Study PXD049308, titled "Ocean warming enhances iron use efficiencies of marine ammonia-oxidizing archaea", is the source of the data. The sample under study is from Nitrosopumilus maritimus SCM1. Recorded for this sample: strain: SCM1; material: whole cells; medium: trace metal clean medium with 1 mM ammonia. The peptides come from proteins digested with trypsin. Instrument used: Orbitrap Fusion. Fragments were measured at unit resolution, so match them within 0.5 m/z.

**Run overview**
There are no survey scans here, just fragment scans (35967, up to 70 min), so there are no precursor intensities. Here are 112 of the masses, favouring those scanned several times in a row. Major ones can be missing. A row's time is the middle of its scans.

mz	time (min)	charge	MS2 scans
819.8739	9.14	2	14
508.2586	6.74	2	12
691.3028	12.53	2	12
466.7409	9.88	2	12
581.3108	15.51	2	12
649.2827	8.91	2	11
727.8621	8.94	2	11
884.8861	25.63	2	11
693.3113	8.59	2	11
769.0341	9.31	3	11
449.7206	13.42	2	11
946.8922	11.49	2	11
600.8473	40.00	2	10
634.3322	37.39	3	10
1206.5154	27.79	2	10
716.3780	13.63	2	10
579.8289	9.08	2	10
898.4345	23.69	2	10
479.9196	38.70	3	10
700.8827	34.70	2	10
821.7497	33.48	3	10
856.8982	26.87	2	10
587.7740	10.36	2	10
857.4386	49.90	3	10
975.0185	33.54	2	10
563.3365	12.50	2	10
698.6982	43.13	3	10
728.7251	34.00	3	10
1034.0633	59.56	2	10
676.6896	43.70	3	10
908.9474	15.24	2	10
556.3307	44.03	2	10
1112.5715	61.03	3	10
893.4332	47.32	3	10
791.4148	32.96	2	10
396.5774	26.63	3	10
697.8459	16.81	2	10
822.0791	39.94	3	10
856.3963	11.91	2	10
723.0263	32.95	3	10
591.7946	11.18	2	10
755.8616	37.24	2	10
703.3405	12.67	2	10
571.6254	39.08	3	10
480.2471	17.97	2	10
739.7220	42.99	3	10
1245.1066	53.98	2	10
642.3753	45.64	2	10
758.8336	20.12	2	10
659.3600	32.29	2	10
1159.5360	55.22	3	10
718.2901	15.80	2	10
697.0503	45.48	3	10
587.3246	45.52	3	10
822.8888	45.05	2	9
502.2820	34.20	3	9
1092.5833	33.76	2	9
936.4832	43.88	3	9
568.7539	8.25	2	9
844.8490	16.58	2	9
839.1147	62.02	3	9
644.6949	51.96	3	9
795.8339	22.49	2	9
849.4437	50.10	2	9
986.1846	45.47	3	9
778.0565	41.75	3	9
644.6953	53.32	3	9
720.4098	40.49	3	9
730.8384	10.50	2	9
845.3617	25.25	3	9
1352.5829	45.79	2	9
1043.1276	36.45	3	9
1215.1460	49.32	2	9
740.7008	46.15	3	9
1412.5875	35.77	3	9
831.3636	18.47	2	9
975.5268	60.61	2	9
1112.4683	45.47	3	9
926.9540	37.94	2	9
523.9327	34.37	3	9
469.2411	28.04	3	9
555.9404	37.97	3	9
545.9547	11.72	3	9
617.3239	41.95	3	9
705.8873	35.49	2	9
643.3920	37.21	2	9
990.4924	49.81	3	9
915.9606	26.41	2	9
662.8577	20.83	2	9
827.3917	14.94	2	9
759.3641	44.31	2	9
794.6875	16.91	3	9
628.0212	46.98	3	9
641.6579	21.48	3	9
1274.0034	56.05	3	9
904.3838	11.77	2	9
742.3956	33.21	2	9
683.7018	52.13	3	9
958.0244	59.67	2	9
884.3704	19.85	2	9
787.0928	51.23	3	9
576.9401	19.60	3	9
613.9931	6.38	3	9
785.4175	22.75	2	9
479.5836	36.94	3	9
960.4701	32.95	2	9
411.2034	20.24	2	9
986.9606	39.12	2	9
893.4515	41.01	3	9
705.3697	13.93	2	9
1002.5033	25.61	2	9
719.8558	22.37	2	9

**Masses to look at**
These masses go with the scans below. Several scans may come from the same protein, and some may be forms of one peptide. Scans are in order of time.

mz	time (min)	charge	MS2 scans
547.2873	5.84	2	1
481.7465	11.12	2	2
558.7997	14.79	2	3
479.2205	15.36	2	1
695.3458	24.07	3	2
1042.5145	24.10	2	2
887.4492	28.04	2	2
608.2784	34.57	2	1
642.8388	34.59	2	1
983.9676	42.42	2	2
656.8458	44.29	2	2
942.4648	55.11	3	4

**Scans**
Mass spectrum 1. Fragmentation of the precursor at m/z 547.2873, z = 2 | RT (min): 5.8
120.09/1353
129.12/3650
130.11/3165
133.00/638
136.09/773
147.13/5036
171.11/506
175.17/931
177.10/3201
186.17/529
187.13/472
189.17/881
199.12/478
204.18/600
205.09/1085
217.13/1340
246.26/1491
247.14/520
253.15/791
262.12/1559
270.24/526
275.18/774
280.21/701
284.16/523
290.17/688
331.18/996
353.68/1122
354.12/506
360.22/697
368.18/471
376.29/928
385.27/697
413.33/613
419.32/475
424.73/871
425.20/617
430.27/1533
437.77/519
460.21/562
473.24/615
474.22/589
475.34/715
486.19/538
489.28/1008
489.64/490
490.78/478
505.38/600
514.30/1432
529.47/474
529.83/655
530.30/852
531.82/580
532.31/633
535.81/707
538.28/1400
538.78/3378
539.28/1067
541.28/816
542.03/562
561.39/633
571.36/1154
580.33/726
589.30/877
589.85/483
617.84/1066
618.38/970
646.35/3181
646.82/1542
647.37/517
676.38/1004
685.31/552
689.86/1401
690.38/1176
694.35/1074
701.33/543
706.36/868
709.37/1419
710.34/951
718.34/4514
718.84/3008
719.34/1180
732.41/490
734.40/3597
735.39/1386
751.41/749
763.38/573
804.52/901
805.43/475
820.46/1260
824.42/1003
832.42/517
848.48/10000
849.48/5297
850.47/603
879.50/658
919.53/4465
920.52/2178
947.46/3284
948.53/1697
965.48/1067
What it could be:
* LRDEGYNVK (99%)
Source protein: Lipolytic protein G-D-S-L family (Nmar_0126, A9A1Q5)
Peak identities: 129.12 (y1-H2O), 136.09 (imm Y), 147.13 (y1), 246.26 (y2), 253.15 (b2-NH3), 262.12 (y4++), 270.24 (b2), 360.22 (y3), 368.18 (b3-NH3), 385.27 (b3), 424.73 (b7++), 514.30 (b4), 538.78 (p-H2O++), 571.36 (b5), 580.33 (y5), 706.36 (a6), 709.37 (y6), 734.40 (b6), 735.39 (b6 13C), 820.46 (a7), 824.42 (y7), 848.48 (b7), 849.48 (b7 13C), 947.46 (b8), 948.53 (b8 13C)

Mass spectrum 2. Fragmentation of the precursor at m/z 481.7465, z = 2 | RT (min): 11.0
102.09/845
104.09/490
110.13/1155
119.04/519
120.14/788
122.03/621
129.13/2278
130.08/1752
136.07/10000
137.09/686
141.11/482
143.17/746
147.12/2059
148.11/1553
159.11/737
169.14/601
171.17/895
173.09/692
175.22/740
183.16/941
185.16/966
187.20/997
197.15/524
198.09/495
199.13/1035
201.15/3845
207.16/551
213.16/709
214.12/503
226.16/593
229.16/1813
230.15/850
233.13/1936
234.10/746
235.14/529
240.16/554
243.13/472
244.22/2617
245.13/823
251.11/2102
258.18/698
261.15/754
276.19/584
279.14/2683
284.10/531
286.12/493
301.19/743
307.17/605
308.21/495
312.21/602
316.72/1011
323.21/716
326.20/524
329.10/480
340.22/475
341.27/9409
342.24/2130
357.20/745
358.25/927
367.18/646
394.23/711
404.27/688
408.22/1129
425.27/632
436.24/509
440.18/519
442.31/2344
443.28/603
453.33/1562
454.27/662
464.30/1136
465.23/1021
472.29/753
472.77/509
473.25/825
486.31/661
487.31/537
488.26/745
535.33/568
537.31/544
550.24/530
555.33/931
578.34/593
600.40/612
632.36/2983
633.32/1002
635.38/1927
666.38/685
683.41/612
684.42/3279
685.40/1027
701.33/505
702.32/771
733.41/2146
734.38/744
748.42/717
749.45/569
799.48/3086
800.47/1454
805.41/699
What it could be:
* YDELTPPK (99%)
Source protein: Uncharacterized protein (Nmar_1185, A9A5S6)
Peak identities: 129.13 (y1-H2O), 147.12 (y1), 226.16 (y2-H2O), 244.22 (y2), 251.11 (a2), 261.15 (b2-H2O), 279.14 (b2), 323.21 (y3-H2O), 341.27 (y3), 408.22 (b3), 425.27 (y4-NH3), 442.31 (y4), 443.28 (y4 13C), 555.33 (y5), 666.38 (y6-H2O), 684.42 (y6), 685.40 (y6 13C), 701.33 (b6-H2O), 799.48 (y7), 800.47 (y7 13C)

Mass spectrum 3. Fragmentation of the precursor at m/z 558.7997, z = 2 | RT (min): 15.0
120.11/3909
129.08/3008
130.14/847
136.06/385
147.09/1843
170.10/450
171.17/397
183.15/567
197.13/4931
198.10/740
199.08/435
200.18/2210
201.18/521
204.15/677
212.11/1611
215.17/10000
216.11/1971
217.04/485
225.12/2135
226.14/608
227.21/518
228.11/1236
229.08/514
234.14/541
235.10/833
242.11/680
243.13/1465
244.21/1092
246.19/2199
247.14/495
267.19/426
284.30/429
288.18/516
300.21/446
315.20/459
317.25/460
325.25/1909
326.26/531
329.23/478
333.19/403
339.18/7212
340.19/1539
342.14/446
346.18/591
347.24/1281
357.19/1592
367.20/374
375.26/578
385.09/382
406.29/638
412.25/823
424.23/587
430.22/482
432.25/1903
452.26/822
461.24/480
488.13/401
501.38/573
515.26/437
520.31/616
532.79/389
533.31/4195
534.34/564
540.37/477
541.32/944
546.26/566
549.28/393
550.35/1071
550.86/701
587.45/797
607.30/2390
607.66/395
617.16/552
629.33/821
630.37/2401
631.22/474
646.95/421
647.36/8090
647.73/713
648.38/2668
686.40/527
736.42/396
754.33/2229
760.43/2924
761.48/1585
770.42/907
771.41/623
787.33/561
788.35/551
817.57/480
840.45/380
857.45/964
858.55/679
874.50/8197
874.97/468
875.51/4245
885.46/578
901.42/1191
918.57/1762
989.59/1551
What it could be:
* EINLNTGEVK (99%)
Source protein: Lipolytic protein G-D-S-L family (Nmar_0126, A9A1Q5)
Peak identities: 129.08 (y1-H2O), 147.09 (y1), 215.17 (a2), 225.12 (b2-H2O), 228.11 (y2-H2O), 243.13 (b2), 246.19 (y2), 329.23 (a3), 339.18 (b3-H2O), 357.19 (b3), 375.26 (y3), 432.25 (y4), 452.26 (b4-H2O), 515.26 (y5-H2O), 533.31 (y5), 534.34 (y5 13C), 629.33 (y6-H2O), 630.37 (y6-NH3), 631.22 (y6-NH3 13C), 647.36 (y6), 760.43 (y7), 761.48 (y7 13C), 857.45 (y8-NH3), 858.55 (y8-NH3 13C), 874.50 (y8)

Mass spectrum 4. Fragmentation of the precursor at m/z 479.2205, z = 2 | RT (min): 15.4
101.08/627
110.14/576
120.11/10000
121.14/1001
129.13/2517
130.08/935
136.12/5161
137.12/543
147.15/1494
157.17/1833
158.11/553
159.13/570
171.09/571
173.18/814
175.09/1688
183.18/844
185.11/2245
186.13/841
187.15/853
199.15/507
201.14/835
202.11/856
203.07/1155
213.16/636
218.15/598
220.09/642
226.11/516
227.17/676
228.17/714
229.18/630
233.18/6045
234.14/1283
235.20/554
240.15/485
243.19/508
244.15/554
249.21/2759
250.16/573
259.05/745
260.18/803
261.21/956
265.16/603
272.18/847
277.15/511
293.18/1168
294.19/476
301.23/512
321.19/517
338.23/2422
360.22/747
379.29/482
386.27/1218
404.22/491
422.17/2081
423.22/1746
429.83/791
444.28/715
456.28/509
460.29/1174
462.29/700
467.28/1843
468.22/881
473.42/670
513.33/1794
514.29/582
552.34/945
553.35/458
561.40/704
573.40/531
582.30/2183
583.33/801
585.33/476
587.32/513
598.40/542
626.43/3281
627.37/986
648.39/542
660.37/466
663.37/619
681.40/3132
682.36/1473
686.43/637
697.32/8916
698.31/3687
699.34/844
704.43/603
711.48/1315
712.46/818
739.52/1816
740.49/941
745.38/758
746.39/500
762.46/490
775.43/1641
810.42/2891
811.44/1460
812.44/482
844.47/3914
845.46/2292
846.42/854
What it could be:
* FLDDEYR (99%)
Source protein: Lipolytic protein G-D-S-L family (Nmar_0126, A9A1Q5)
Peak identities: 136.12 (imm Y), 157.17 (y1-H2O), 175.09 (y1), 233.18 (a2), 243.19 (b2-H2O), 261.21 (b2), 321.19 (y2-NH3), 338.23 (y2), 467.28 (y3), 582.30 (y4), 583.33 (y4 13C), 697.32 (y5), 698.31 (y5 13C), 810.42 (y6), 811.44 (y6 13C)

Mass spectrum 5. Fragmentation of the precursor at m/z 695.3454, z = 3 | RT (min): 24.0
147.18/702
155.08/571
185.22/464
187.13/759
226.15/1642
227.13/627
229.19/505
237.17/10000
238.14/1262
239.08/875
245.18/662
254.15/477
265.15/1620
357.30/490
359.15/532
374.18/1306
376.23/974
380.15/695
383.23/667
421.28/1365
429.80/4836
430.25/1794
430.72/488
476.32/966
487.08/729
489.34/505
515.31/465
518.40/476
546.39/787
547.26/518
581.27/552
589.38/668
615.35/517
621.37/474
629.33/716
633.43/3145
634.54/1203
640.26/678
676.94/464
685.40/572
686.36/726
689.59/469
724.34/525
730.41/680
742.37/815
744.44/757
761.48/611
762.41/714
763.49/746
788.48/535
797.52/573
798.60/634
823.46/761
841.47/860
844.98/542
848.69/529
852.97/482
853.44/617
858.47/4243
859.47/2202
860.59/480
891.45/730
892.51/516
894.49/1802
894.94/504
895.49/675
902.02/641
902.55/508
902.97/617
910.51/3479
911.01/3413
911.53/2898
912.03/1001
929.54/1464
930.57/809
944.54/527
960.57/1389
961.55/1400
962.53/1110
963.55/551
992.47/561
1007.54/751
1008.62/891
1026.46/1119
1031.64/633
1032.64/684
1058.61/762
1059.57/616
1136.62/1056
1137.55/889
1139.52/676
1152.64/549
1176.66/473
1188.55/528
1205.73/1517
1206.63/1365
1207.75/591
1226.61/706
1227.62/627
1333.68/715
What it could be:
* TYDEELKFEAPQSGLTQK (99%)
Source protein: Uncharacterized protein (Nmar_1185, A9A5S6)
Peak identities: 147.18 (y1), 237.17 (a2), 265.15 (b2), 376.23 (y3), 380.15 (b3), 429.80 (y8++), 489.34 (y4), 546.39 (y5), 615.35 (y6-H2O), 633.43 (y6), 634.54 (y6 13C), 744.44 (y7-NH3), 761.48 (y7), 788.48 (y14++), 841.47 (y8-NH3), 852.97 (y15++), 858.47 (y8), 859.47 (y8 13C), 910.51 (y16++), 929.54 (y9), 930.57 (y9 13C), 960.57 (b17-H2O++), 1026.46 (b8), 1058.61 (y10), 1059.57 (y10 13C), 1205.73 (y11), 1206.63 (y11 13C), 1226.61 (b10), 1227.62 (b10 13C), 1333.68 (y12)

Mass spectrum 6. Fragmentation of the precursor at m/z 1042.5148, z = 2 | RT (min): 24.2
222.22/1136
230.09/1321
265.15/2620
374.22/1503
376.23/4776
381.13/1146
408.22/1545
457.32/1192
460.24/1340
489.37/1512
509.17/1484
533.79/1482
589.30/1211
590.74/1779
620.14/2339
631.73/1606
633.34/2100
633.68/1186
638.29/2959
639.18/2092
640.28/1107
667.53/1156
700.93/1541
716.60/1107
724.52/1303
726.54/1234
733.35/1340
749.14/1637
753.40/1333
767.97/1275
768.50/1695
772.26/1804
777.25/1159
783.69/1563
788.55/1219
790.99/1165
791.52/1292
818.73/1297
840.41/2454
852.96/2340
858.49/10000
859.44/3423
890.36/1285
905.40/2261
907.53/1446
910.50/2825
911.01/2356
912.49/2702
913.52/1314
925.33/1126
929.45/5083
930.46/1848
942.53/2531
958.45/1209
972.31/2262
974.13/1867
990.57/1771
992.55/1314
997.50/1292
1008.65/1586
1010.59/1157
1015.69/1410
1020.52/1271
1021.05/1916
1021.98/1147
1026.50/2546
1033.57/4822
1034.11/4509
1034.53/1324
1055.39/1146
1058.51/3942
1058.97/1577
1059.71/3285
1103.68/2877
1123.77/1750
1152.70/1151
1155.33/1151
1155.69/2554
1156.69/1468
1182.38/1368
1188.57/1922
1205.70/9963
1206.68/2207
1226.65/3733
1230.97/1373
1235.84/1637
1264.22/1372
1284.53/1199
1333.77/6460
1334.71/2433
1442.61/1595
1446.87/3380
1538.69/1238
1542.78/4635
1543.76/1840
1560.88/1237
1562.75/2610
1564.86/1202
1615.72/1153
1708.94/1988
Same neutral mass as scan 5, in a different charge state and at about the same time. Shared peaks include scan 5's y8, y9, y10, y11, y12, y14++, y15++ and y16++.
What it could be:
* TYDEELKFEAPQSGLTQK (99%)
Source protein: Uncharacterized protein (Nmar_1185, A9A5S6)
Peak identities: 265.15 (b2), 376.23 (y3), 489.37 (y4), 509.17 (b4), 633.34 (y6), 638.29 (b5), 667.53 (y12++), 733.35 (b6-H2O), 788.55 (y14++), 852.96 (y15++), 858.49 (y8), 859.44 (y8 13C), 910.50 (y16++), 912.49 (y9-NH3), 913.52 (y9-NH3 13C), 929.45 (y9), 930.46 (y9 13C), 1026.50 (b8), 1033.57 (p-H2O++), 1058.51 (y10), 1155.69 (b9), 1156.69 (b9 13C), 1205.70 (y11), 1206.68 (y11 13C), 1226.65 (b10), 1333.77 (y12), 1334.71 (y12 13C), 1446.87 (y13), 1538.69 (b13), 1708.94 (b15)

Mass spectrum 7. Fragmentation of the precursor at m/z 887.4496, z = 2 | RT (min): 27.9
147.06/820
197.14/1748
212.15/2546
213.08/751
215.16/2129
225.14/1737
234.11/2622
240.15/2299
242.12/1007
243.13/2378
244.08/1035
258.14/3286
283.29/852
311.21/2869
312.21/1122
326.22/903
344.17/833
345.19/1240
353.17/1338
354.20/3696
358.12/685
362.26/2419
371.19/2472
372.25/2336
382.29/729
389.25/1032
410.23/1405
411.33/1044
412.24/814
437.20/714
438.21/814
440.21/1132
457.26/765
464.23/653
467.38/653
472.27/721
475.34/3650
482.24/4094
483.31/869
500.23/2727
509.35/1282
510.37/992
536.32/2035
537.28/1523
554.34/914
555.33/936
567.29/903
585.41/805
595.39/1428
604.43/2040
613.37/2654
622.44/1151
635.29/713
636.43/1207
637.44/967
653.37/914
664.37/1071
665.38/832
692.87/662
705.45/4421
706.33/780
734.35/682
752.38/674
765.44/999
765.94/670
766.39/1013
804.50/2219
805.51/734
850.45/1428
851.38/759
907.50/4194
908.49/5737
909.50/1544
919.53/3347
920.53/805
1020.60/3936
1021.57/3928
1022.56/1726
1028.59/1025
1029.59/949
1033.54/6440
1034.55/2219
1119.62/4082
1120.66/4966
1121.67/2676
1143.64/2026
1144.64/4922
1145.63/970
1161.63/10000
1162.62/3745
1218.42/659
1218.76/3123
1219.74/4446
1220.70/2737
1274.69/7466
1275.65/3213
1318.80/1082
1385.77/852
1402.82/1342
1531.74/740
What it could be:
* ELEQIQNDVTELQSK (99%)
Source protein: Uncharacterized protein (Nmar_1185, A9A5S6)
Peak identities: 147.06 (y1), 215.16 (a2), 225.14 (b2-H2O), 234.11 (y2), 243.13 (b2), 344.17 (a3 or y3-H2O), 345.19 (y3-NH3), 354.20 (b3-H2O), 362.26 (y3), 372.25 (b3), 457.26 (y4-H2O), 472.27 (a4), 475.34 (y4), 482.24 (b4-H2O), 500.23 (b4), 585.41 (a5), 595.39 (b5-H2O), 604.43 (y5), 613.37 (b5), 692.87 (y12-H2O++), 705.45 (y6), 706.33 (y6 13C), 766.39 (y13++), 804.50 (y7), 805.51 (y7 13C), 919.53 (y8), 920.53 (y8 13C), 1033.54 (y9), 1034.55 (y9 13C), 1143.64 (y10-H2O), 1144.64 (y10-NH3), 1145.63 (y10-NH3 13C), 1161.63 (y10), 1162.62 (y10 13C), 1274.69 (y11), 1275.65 (y11 13C), 1385.77 (y12-NH3), 1402.82 (y12), 1531.74 (y13)

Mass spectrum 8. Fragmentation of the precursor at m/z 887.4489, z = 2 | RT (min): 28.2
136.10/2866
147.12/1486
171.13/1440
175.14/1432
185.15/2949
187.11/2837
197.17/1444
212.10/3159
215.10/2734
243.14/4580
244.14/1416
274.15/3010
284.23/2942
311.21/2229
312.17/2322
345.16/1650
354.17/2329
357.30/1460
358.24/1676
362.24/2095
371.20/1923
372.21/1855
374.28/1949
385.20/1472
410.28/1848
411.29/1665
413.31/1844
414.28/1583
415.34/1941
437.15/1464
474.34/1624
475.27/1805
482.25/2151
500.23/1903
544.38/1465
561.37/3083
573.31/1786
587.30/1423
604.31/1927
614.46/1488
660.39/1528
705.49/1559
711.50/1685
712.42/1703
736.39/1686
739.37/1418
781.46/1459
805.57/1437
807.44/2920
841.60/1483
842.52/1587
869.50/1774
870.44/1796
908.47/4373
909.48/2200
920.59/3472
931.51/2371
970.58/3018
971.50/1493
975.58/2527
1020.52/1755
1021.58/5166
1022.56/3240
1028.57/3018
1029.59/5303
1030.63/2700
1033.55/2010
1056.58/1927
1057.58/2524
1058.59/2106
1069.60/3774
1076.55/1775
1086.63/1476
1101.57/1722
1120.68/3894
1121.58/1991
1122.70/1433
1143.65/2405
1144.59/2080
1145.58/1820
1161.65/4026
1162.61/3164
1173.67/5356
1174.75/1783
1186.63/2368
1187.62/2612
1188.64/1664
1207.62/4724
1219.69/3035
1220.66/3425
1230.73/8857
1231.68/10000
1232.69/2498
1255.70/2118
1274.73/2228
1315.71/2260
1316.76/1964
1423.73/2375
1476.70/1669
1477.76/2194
Same precursor as scan 7 and at about the same time. Shared peaks include that scan's y1, y3, y4, y5, y6, y9, y10 and y11.
What it could be:
* ELEQIQNDVTELQSK (90%)
Source protein: Uncharacterized protein (Nmar_1185, A9A5S6)
Peak identities: 147.12 (y1), 215.10 (a2), 243.14 (b2), 354.17 (b3-H2O), 362.24 (y3), 475.27 (y4), 482.25 (b4-H2O), 500.23 (b4), 587.30 (y5-NH3), 604.31 (y5), 705.49 (y6), 970.58 (b8), 971.50 (b8 13C), 1033.55 (y9), 1069.60 (b9), 1143.65 (y10-H2O), 1144.59 (y10-H2O 13C), 1161.65 (y10), 1162.61 (y10 13C), 1274.73 (y11)

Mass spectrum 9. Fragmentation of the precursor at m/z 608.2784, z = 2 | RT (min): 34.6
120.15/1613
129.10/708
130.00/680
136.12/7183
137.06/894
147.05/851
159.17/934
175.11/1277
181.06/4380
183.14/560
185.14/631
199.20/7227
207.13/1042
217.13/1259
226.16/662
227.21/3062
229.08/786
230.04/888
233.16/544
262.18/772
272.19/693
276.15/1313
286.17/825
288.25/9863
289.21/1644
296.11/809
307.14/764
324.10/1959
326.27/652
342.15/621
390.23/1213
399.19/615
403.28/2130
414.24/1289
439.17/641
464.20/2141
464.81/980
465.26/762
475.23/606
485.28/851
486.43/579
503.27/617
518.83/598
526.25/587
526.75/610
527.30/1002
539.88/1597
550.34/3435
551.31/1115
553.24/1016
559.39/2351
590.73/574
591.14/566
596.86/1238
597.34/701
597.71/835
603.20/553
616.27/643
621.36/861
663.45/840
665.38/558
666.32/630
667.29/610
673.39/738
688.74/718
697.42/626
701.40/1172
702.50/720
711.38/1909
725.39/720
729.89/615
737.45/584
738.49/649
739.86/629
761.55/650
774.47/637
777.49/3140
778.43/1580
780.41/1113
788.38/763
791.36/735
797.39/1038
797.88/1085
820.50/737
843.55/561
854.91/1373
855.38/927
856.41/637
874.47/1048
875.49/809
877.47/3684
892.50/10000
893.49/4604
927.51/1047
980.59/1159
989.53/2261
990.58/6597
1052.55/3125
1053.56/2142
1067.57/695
What it could be:
* YC[Carbamidomethyl]DNIFDLR (99%)
Source protein: Lipolytic protein G-D-S-L family (Nmar_0126, A9A1Q5)
Peak identities: 120.15 (imm F), 175.11 (y1), 288.25 (y2), 296.11 (a2), 324.10 (b2), 403.28 (y3), 439.17 (b3), 526.75 (y8++), 550.34 (y4), 551.31 (y4 13C), 553.24 (b4), 663.45 (y5), 666.32 (b5), 777.49 (y6), 778.43 (y6 13C), 874.47 (y7-H2O), 892.50 (y7), 893.49 (y7 13C), 1052.55 (y8), 1053.56 (y8 13C)

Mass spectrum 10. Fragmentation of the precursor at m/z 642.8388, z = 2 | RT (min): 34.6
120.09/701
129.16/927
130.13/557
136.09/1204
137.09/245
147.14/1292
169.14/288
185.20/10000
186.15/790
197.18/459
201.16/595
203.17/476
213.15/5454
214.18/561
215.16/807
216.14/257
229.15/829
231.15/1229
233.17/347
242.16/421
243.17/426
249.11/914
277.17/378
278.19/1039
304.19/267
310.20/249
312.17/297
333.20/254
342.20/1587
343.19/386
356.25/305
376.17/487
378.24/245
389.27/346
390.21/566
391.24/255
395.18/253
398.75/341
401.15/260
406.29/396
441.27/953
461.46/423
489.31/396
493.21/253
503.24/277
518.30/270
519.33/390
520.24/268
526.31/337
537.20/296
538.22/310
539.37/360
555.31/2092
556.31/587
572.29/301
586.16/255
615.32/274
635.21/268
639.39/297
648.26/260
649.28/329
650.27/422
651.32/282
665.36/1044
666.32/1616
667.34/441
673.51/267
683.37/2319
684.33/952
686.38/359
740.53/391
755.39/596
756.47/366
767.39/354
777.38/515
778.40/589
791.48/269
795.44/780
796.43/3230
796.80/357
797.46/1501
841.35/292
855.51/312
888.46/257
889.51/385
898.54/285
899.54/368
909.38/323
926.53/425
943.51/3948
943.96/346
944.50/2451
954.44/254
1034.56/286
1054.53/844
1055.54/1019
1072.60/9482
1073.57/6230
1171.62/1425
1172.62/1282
What it could be:
* IVEFIQNYMK (99%)
Source protein: Lipolytic protein G-D-S-L family (Nmar_0126, A9A1Q5)
Peak identities: 120.09 (imm F), 129.16 (y1-H2O), 136.09 (imm Y), 147.14 (y1), 185.20 (a2), 213.15 (b2), 278.19 (y2), 342.20 (b3), 441.27 (y3), 489.31 (b4), 538.22 (y4-NH3), 555.31 (y4), 556.31 (y4 13C), 665.36 (y5-H2O), 666.32 (y5-NH3), 667.34 (y5-NH3 13C), 683.37 (y5), 684.33 (y5 13C), 796.43 (y6), 943.51 (y7), 1054.53 (y8-H2O), 1055.54 (y8-NH3), 1072.60 (y8), 1073.57 (y8 13C), 1171.62 (y9), 1172.62 (y9 13C)

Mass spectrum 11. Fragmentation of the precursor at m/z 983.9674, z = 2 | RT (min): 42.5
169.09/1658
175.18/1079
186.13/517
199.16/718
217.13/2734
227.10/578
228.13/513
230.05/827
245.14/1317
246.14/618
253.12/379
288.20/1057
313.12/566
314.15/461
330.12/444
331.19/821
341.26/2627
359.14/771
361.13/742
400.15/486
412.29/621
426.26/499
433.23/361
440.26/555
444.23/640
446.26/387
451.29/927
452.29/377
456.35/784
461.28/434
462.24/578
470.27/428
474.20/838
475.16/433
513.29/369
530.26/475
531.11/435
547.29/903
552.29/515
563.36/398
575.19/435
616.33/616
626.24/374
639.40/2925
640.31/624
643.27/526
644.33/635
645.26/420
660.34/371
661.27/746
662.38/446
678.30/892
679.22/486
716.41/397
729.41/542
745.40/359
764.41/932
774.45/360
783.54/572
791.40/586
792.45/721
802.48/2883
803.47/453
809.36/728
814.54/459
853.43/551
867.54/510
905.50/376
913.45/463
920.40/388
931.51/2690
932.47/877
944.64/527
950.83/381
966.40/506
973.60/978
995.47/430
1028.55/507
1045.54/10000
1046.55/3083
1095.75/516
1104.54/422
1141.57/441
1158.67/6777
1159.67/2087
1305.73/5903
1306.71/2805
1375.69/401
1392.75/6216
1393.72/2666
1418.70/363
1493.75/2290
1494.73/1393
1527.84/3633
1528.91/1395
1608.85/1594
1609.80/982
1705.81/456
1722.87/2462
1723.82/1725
What it could be:
* IMNDTSFINEYSTYLR (99%)
Source protein: Lipolytic protein G-D-S-L family (Nmar_0126, A9A1Q5)
Peak identities: 175.18 (y1), 217.13 (a2), 227.10 (b2-H2O), 245.14 (b2), 288.20 (y2), 331.19 (a3), 341.26 (b3-H2O), 359.14 (b3), 433.23 (y3-H2O), 446.26 (a4), 451.29 (y3), 452.29 (y3 13C), 456.35 (b4-H2O), 474.20 (b4), 547.29 (a5), 552.29 (y4), 575.19 (b5), 639.40 (y5), 640.31 (y5 13C), 644.33 (b6-H2O), 662.38 (b6), 791.40 (b7-H2O), 792.45 (b7-NH3), 802.48 (y6), 803.47 (y6 13C), 809.36 (b7), 905.50 (b8-NH3), 913.45 (y7-H2O), 931.51 (y7), 932.47 (y7 13C), 1028.55 (y8-NH3), 1045.54 (y8), 1046.55 (y8 13C), 1141.57 (y9-NH3), 1158.67 (y9), 1159.67 (y9 13C), 1305.73 (y10), 1306.71 (y10 13C), 1375.69 (y11-NH3), 1392.75 (y11), 1393.72 (y11 13C), 1493.75 (y12), 1494.73 (y12 13C), 1608.85 (y13), 1609.80 (y13 13C), 1705.81 (y14-NH3), 1722.87 (y14), 1723.82 (y14 13C)

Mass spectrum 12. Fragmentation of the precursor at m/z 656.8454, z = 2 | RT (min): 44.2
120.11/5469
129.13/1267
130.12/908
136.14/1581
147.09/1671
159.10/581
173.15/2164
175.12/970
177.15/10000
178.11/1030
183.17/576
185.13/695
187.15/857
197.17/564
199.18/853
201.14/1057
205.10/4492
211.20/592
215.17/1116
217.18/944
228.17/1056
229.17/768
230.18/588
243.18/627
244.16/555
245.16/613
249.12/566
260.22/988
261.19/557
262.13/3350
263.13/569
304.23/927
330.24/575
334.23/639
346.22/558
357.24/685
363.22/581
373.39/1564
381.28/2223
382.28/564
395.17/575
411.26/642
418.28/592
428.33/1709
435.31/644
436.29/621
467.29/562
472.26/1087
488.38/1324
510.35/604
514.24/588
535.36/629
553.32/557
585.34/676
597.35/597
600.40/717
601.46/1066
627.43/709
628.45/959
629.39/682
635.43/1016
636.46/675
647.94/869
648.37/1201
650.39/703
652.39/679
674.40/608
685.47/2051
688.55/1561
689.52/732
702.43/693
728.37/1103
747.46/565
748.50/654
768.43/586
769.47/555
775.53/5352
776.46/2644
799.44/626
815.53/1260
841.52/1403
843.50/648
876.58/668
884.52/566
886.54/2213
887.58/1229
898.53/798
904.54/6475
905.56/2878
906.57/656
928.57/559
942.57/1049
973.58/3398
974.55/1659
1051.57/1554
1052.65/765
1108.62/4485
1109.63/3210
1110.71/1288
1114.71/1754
What it could be:
* GFGFESSIDLLK (99%)
Source protein: Uncharacterized protein (Nmar_1185, A9A5S6)
Peak identities: 120.11 (imm F), 129.13 (y1-H2O), 147.09 (y1), 177.15 (a2), 187.15 (b2-H2O), 205.10 (b2), 243.18 (y2-NH3), 260.22 (y2), 262.13 (b3), 373.39 (y3), 381.28 (a4), 488.38 (y4), 510.35 (a5), 597.35 (a6), 601.46 (y5), 628.45 (y11++), 647.94 (p-H2O++), 688.55 (y6), 689.52 (y6 13C), 775.53 (y7), 776.46 (y7 13C), 886.54 (y8-H2O), 887.58 (y8-H2O 13C), 904.54 (y8), 905.56 (y8 13C), 1051.57 (y9), 1052.65 (y9 13C), 1108.62 (y10), 1109.63 (y10 13C)

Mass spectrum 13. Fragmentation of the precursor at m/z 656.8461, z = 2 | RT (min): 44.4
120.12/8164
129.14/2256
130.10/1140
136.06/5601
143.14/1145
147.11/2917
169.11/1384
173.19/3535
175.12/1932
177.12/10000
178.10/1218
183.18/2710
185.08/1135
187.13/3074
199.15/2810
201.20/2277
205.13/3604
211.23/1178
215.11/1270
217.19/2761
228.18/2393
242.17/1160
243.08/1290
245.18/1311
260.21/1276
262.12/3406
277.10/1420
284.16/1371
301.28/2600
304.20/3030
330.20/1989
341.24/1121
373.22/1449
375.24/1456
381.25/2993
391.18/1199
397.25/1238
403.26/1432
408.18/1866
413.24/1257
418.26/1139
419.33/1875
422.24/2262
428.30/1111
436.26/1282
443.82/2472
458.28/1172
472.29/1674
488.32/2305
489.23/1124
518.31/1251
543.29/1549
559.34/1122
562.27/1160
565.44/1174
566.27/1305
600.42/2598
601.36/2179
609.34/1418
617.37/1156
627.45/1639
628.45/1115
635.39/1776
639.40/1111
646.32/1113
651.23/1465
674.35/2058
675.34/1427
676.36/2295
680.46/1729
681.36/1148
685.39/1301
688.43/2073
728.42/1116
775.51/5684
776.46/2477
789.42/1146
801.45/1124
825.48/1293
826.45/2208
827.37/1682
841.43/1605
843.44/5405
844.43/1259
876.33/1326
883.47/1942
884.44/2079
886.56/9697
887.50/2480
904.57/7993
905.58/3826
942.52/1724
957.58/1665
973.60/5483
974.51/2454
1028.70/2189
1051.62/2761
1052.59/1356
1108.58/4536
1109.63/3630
The same precursor as scan 12 and at about the same time. The peaks in common include that scan's y2, y3, y4, y6, y7, y8, y9 and y10.
What it could be:
* GFGFESSIDLLK (99%)
Source protein: Uncharacterized protein (Nmar_1185, A9A5S6)
Peak identities: 120.12 (imm F), 129.14 (y1-H2O), 147.11 (y1), 177.12 (a2), 187.13 (b2-H2O), 205.13 (b2), 242.17 (y2-H2O), 260.21 (y2), 262.12 (b3), 373.22 (y3), 381.25 (a4), 391.18 (b4-H2O), 488.32 (y4), 688.43 (y6), 775.51 (y7), 776.46 (y7 13C), 825.48 (b8), 904.57 (y8), 905.58 (y8 13C), 1051.62 (y9), 1052.59 (y9 13C), 1108.58 (y10), 1109.63 (y10 13C)

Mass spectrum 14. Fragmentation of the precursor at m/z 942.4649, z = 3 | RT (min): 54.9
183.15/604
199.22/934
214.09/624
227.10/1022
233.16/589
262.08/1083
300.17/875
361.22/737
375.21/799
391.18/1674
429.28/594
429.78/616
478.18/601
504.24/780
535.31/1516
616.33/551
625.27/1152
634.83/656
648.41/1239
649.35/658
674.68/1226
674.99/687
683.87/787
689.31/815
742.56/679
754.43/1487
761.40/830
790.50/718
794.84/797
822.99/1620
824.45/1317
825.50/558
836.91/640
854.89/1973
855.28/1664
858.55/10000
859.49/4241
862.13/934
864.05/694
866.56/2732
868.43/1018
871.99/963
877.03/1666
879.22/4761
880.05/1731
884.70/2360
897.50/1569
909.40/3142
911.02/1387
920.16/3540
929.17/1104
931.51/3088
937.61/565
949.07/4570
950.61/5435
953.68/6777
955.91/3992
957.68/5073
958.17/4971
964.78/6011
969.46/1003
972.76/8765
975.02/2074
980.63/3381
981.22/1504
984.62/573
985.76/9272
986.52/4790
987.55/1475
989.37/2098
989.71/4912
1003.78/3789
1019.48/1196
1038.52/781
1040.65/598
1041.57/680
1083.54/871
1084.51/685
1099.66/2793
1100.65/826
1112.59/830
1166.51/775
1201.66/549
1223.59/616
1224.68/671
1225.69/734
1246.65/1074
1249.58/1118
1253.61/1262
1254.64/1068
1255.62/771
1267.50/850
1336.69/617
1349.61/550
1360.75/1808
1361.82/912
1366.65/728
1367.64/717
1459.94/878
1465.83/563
What it could be:
* TC[Carbamidomethyl]ELGQTNDFTVVNFIQPILGTSDR (99%)
Source protein: Lipolytic protein G-D-S-L family (Nmar_0126, A9A1Q5)
Peak identities: 262.08 (b2), 391.18 (b3), 429.78 (y8++), 478.18 (y4), 504.24 (b4), 535.31 (y5), 648.41 (y6), 649.35 (y6 13C), 674.99 (b12-H2O++), 683.87 (b12++), 689.31 (b6), 761.40 (y7), 854.89 (b15-H2O++), 858.55 (y8), 859.49 (y8 13C), 864.05 (b15++), 969.46 (y9-NH3), 984.62 (b17++), 1019.48 (b9), 1099.66 (y10), 1100.65 (y10 13C), 1166.51 (b10), 1246.65 (y11), 1249.58 (b11-H2O), 1267.50 (b11), 1349.61 (b12-NH3), 1360.75 (y12), 1361.82 (y12 13C), 1366.65 (b12), 1367.64 (b12 13C), 1459.94 (y13), 1465.83 (b13)

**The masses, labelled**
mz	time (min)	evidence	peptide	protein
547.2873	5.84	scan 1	LRDEGYNVK	Lipolytic protein G-D-S-L family (A9A1Q5)
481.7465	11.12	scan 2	YDELTPPK	Uncharacterized protein (A9A5S6)
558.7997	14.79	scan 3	EINLNTGEVK	Lipolytic protein G-D-S-L family (A9A1Q5)
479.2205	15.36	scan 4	FLDDEYR	Lipolytic protein G-D-S-L family (A9A1Q5)
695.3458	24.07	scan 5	TYDEELKFEAPQSGLTQK	Uncharacterized protein (A9A5S6)
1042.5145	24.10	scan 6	TYDEELKFEAPQSGLTQK	Uncharacterized protein (A9A5S6)
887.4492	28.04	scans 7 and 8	ELEQIQNDVTELQSK	Uncharacterized protein (A9A5S6)
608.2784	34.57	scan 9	YC[Carbamidomethyl]DNIFDLR	Lipolytic protein G-D-S-L family (A9A1Q5)
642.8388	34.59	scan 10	IVEFIQNYMK	Lipolytic protein G-D-S-L family (A9A1Q5)
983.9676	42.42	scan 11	IMNDTSFINEYSTYLR	Lipolytic protein G-D-S-L family (A9A1Q5)
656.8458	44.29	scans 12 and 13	GFGFESSIDLLK	Uncharacterized protein (A9A5S6)
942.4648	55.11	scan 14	TC[Carbamidomethyl]ELGQTNDFTVVNFIQPILGTSDR	Lipolytic protein G-D-S-L family (A9A1Q5)

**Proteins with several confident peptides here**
- Scans 1, 3, 4, 9, 10, 11 and 14: 7 peptides of Lipolytic protein G-D-S-L family (Nmar_0126, A9A1Q5). These scans cover residues 101-107, 136-144, 271-280, 286-310 and 319-353 of its 393 residues.
- Scans 2, 5, 6, 7, 8, 12 and 13: 4 peptides of Uncharacterized protein (Nmar_1185, A9A5S6). These scans cover residues 42-56, 92-111 and 166-183 of its 231 residues.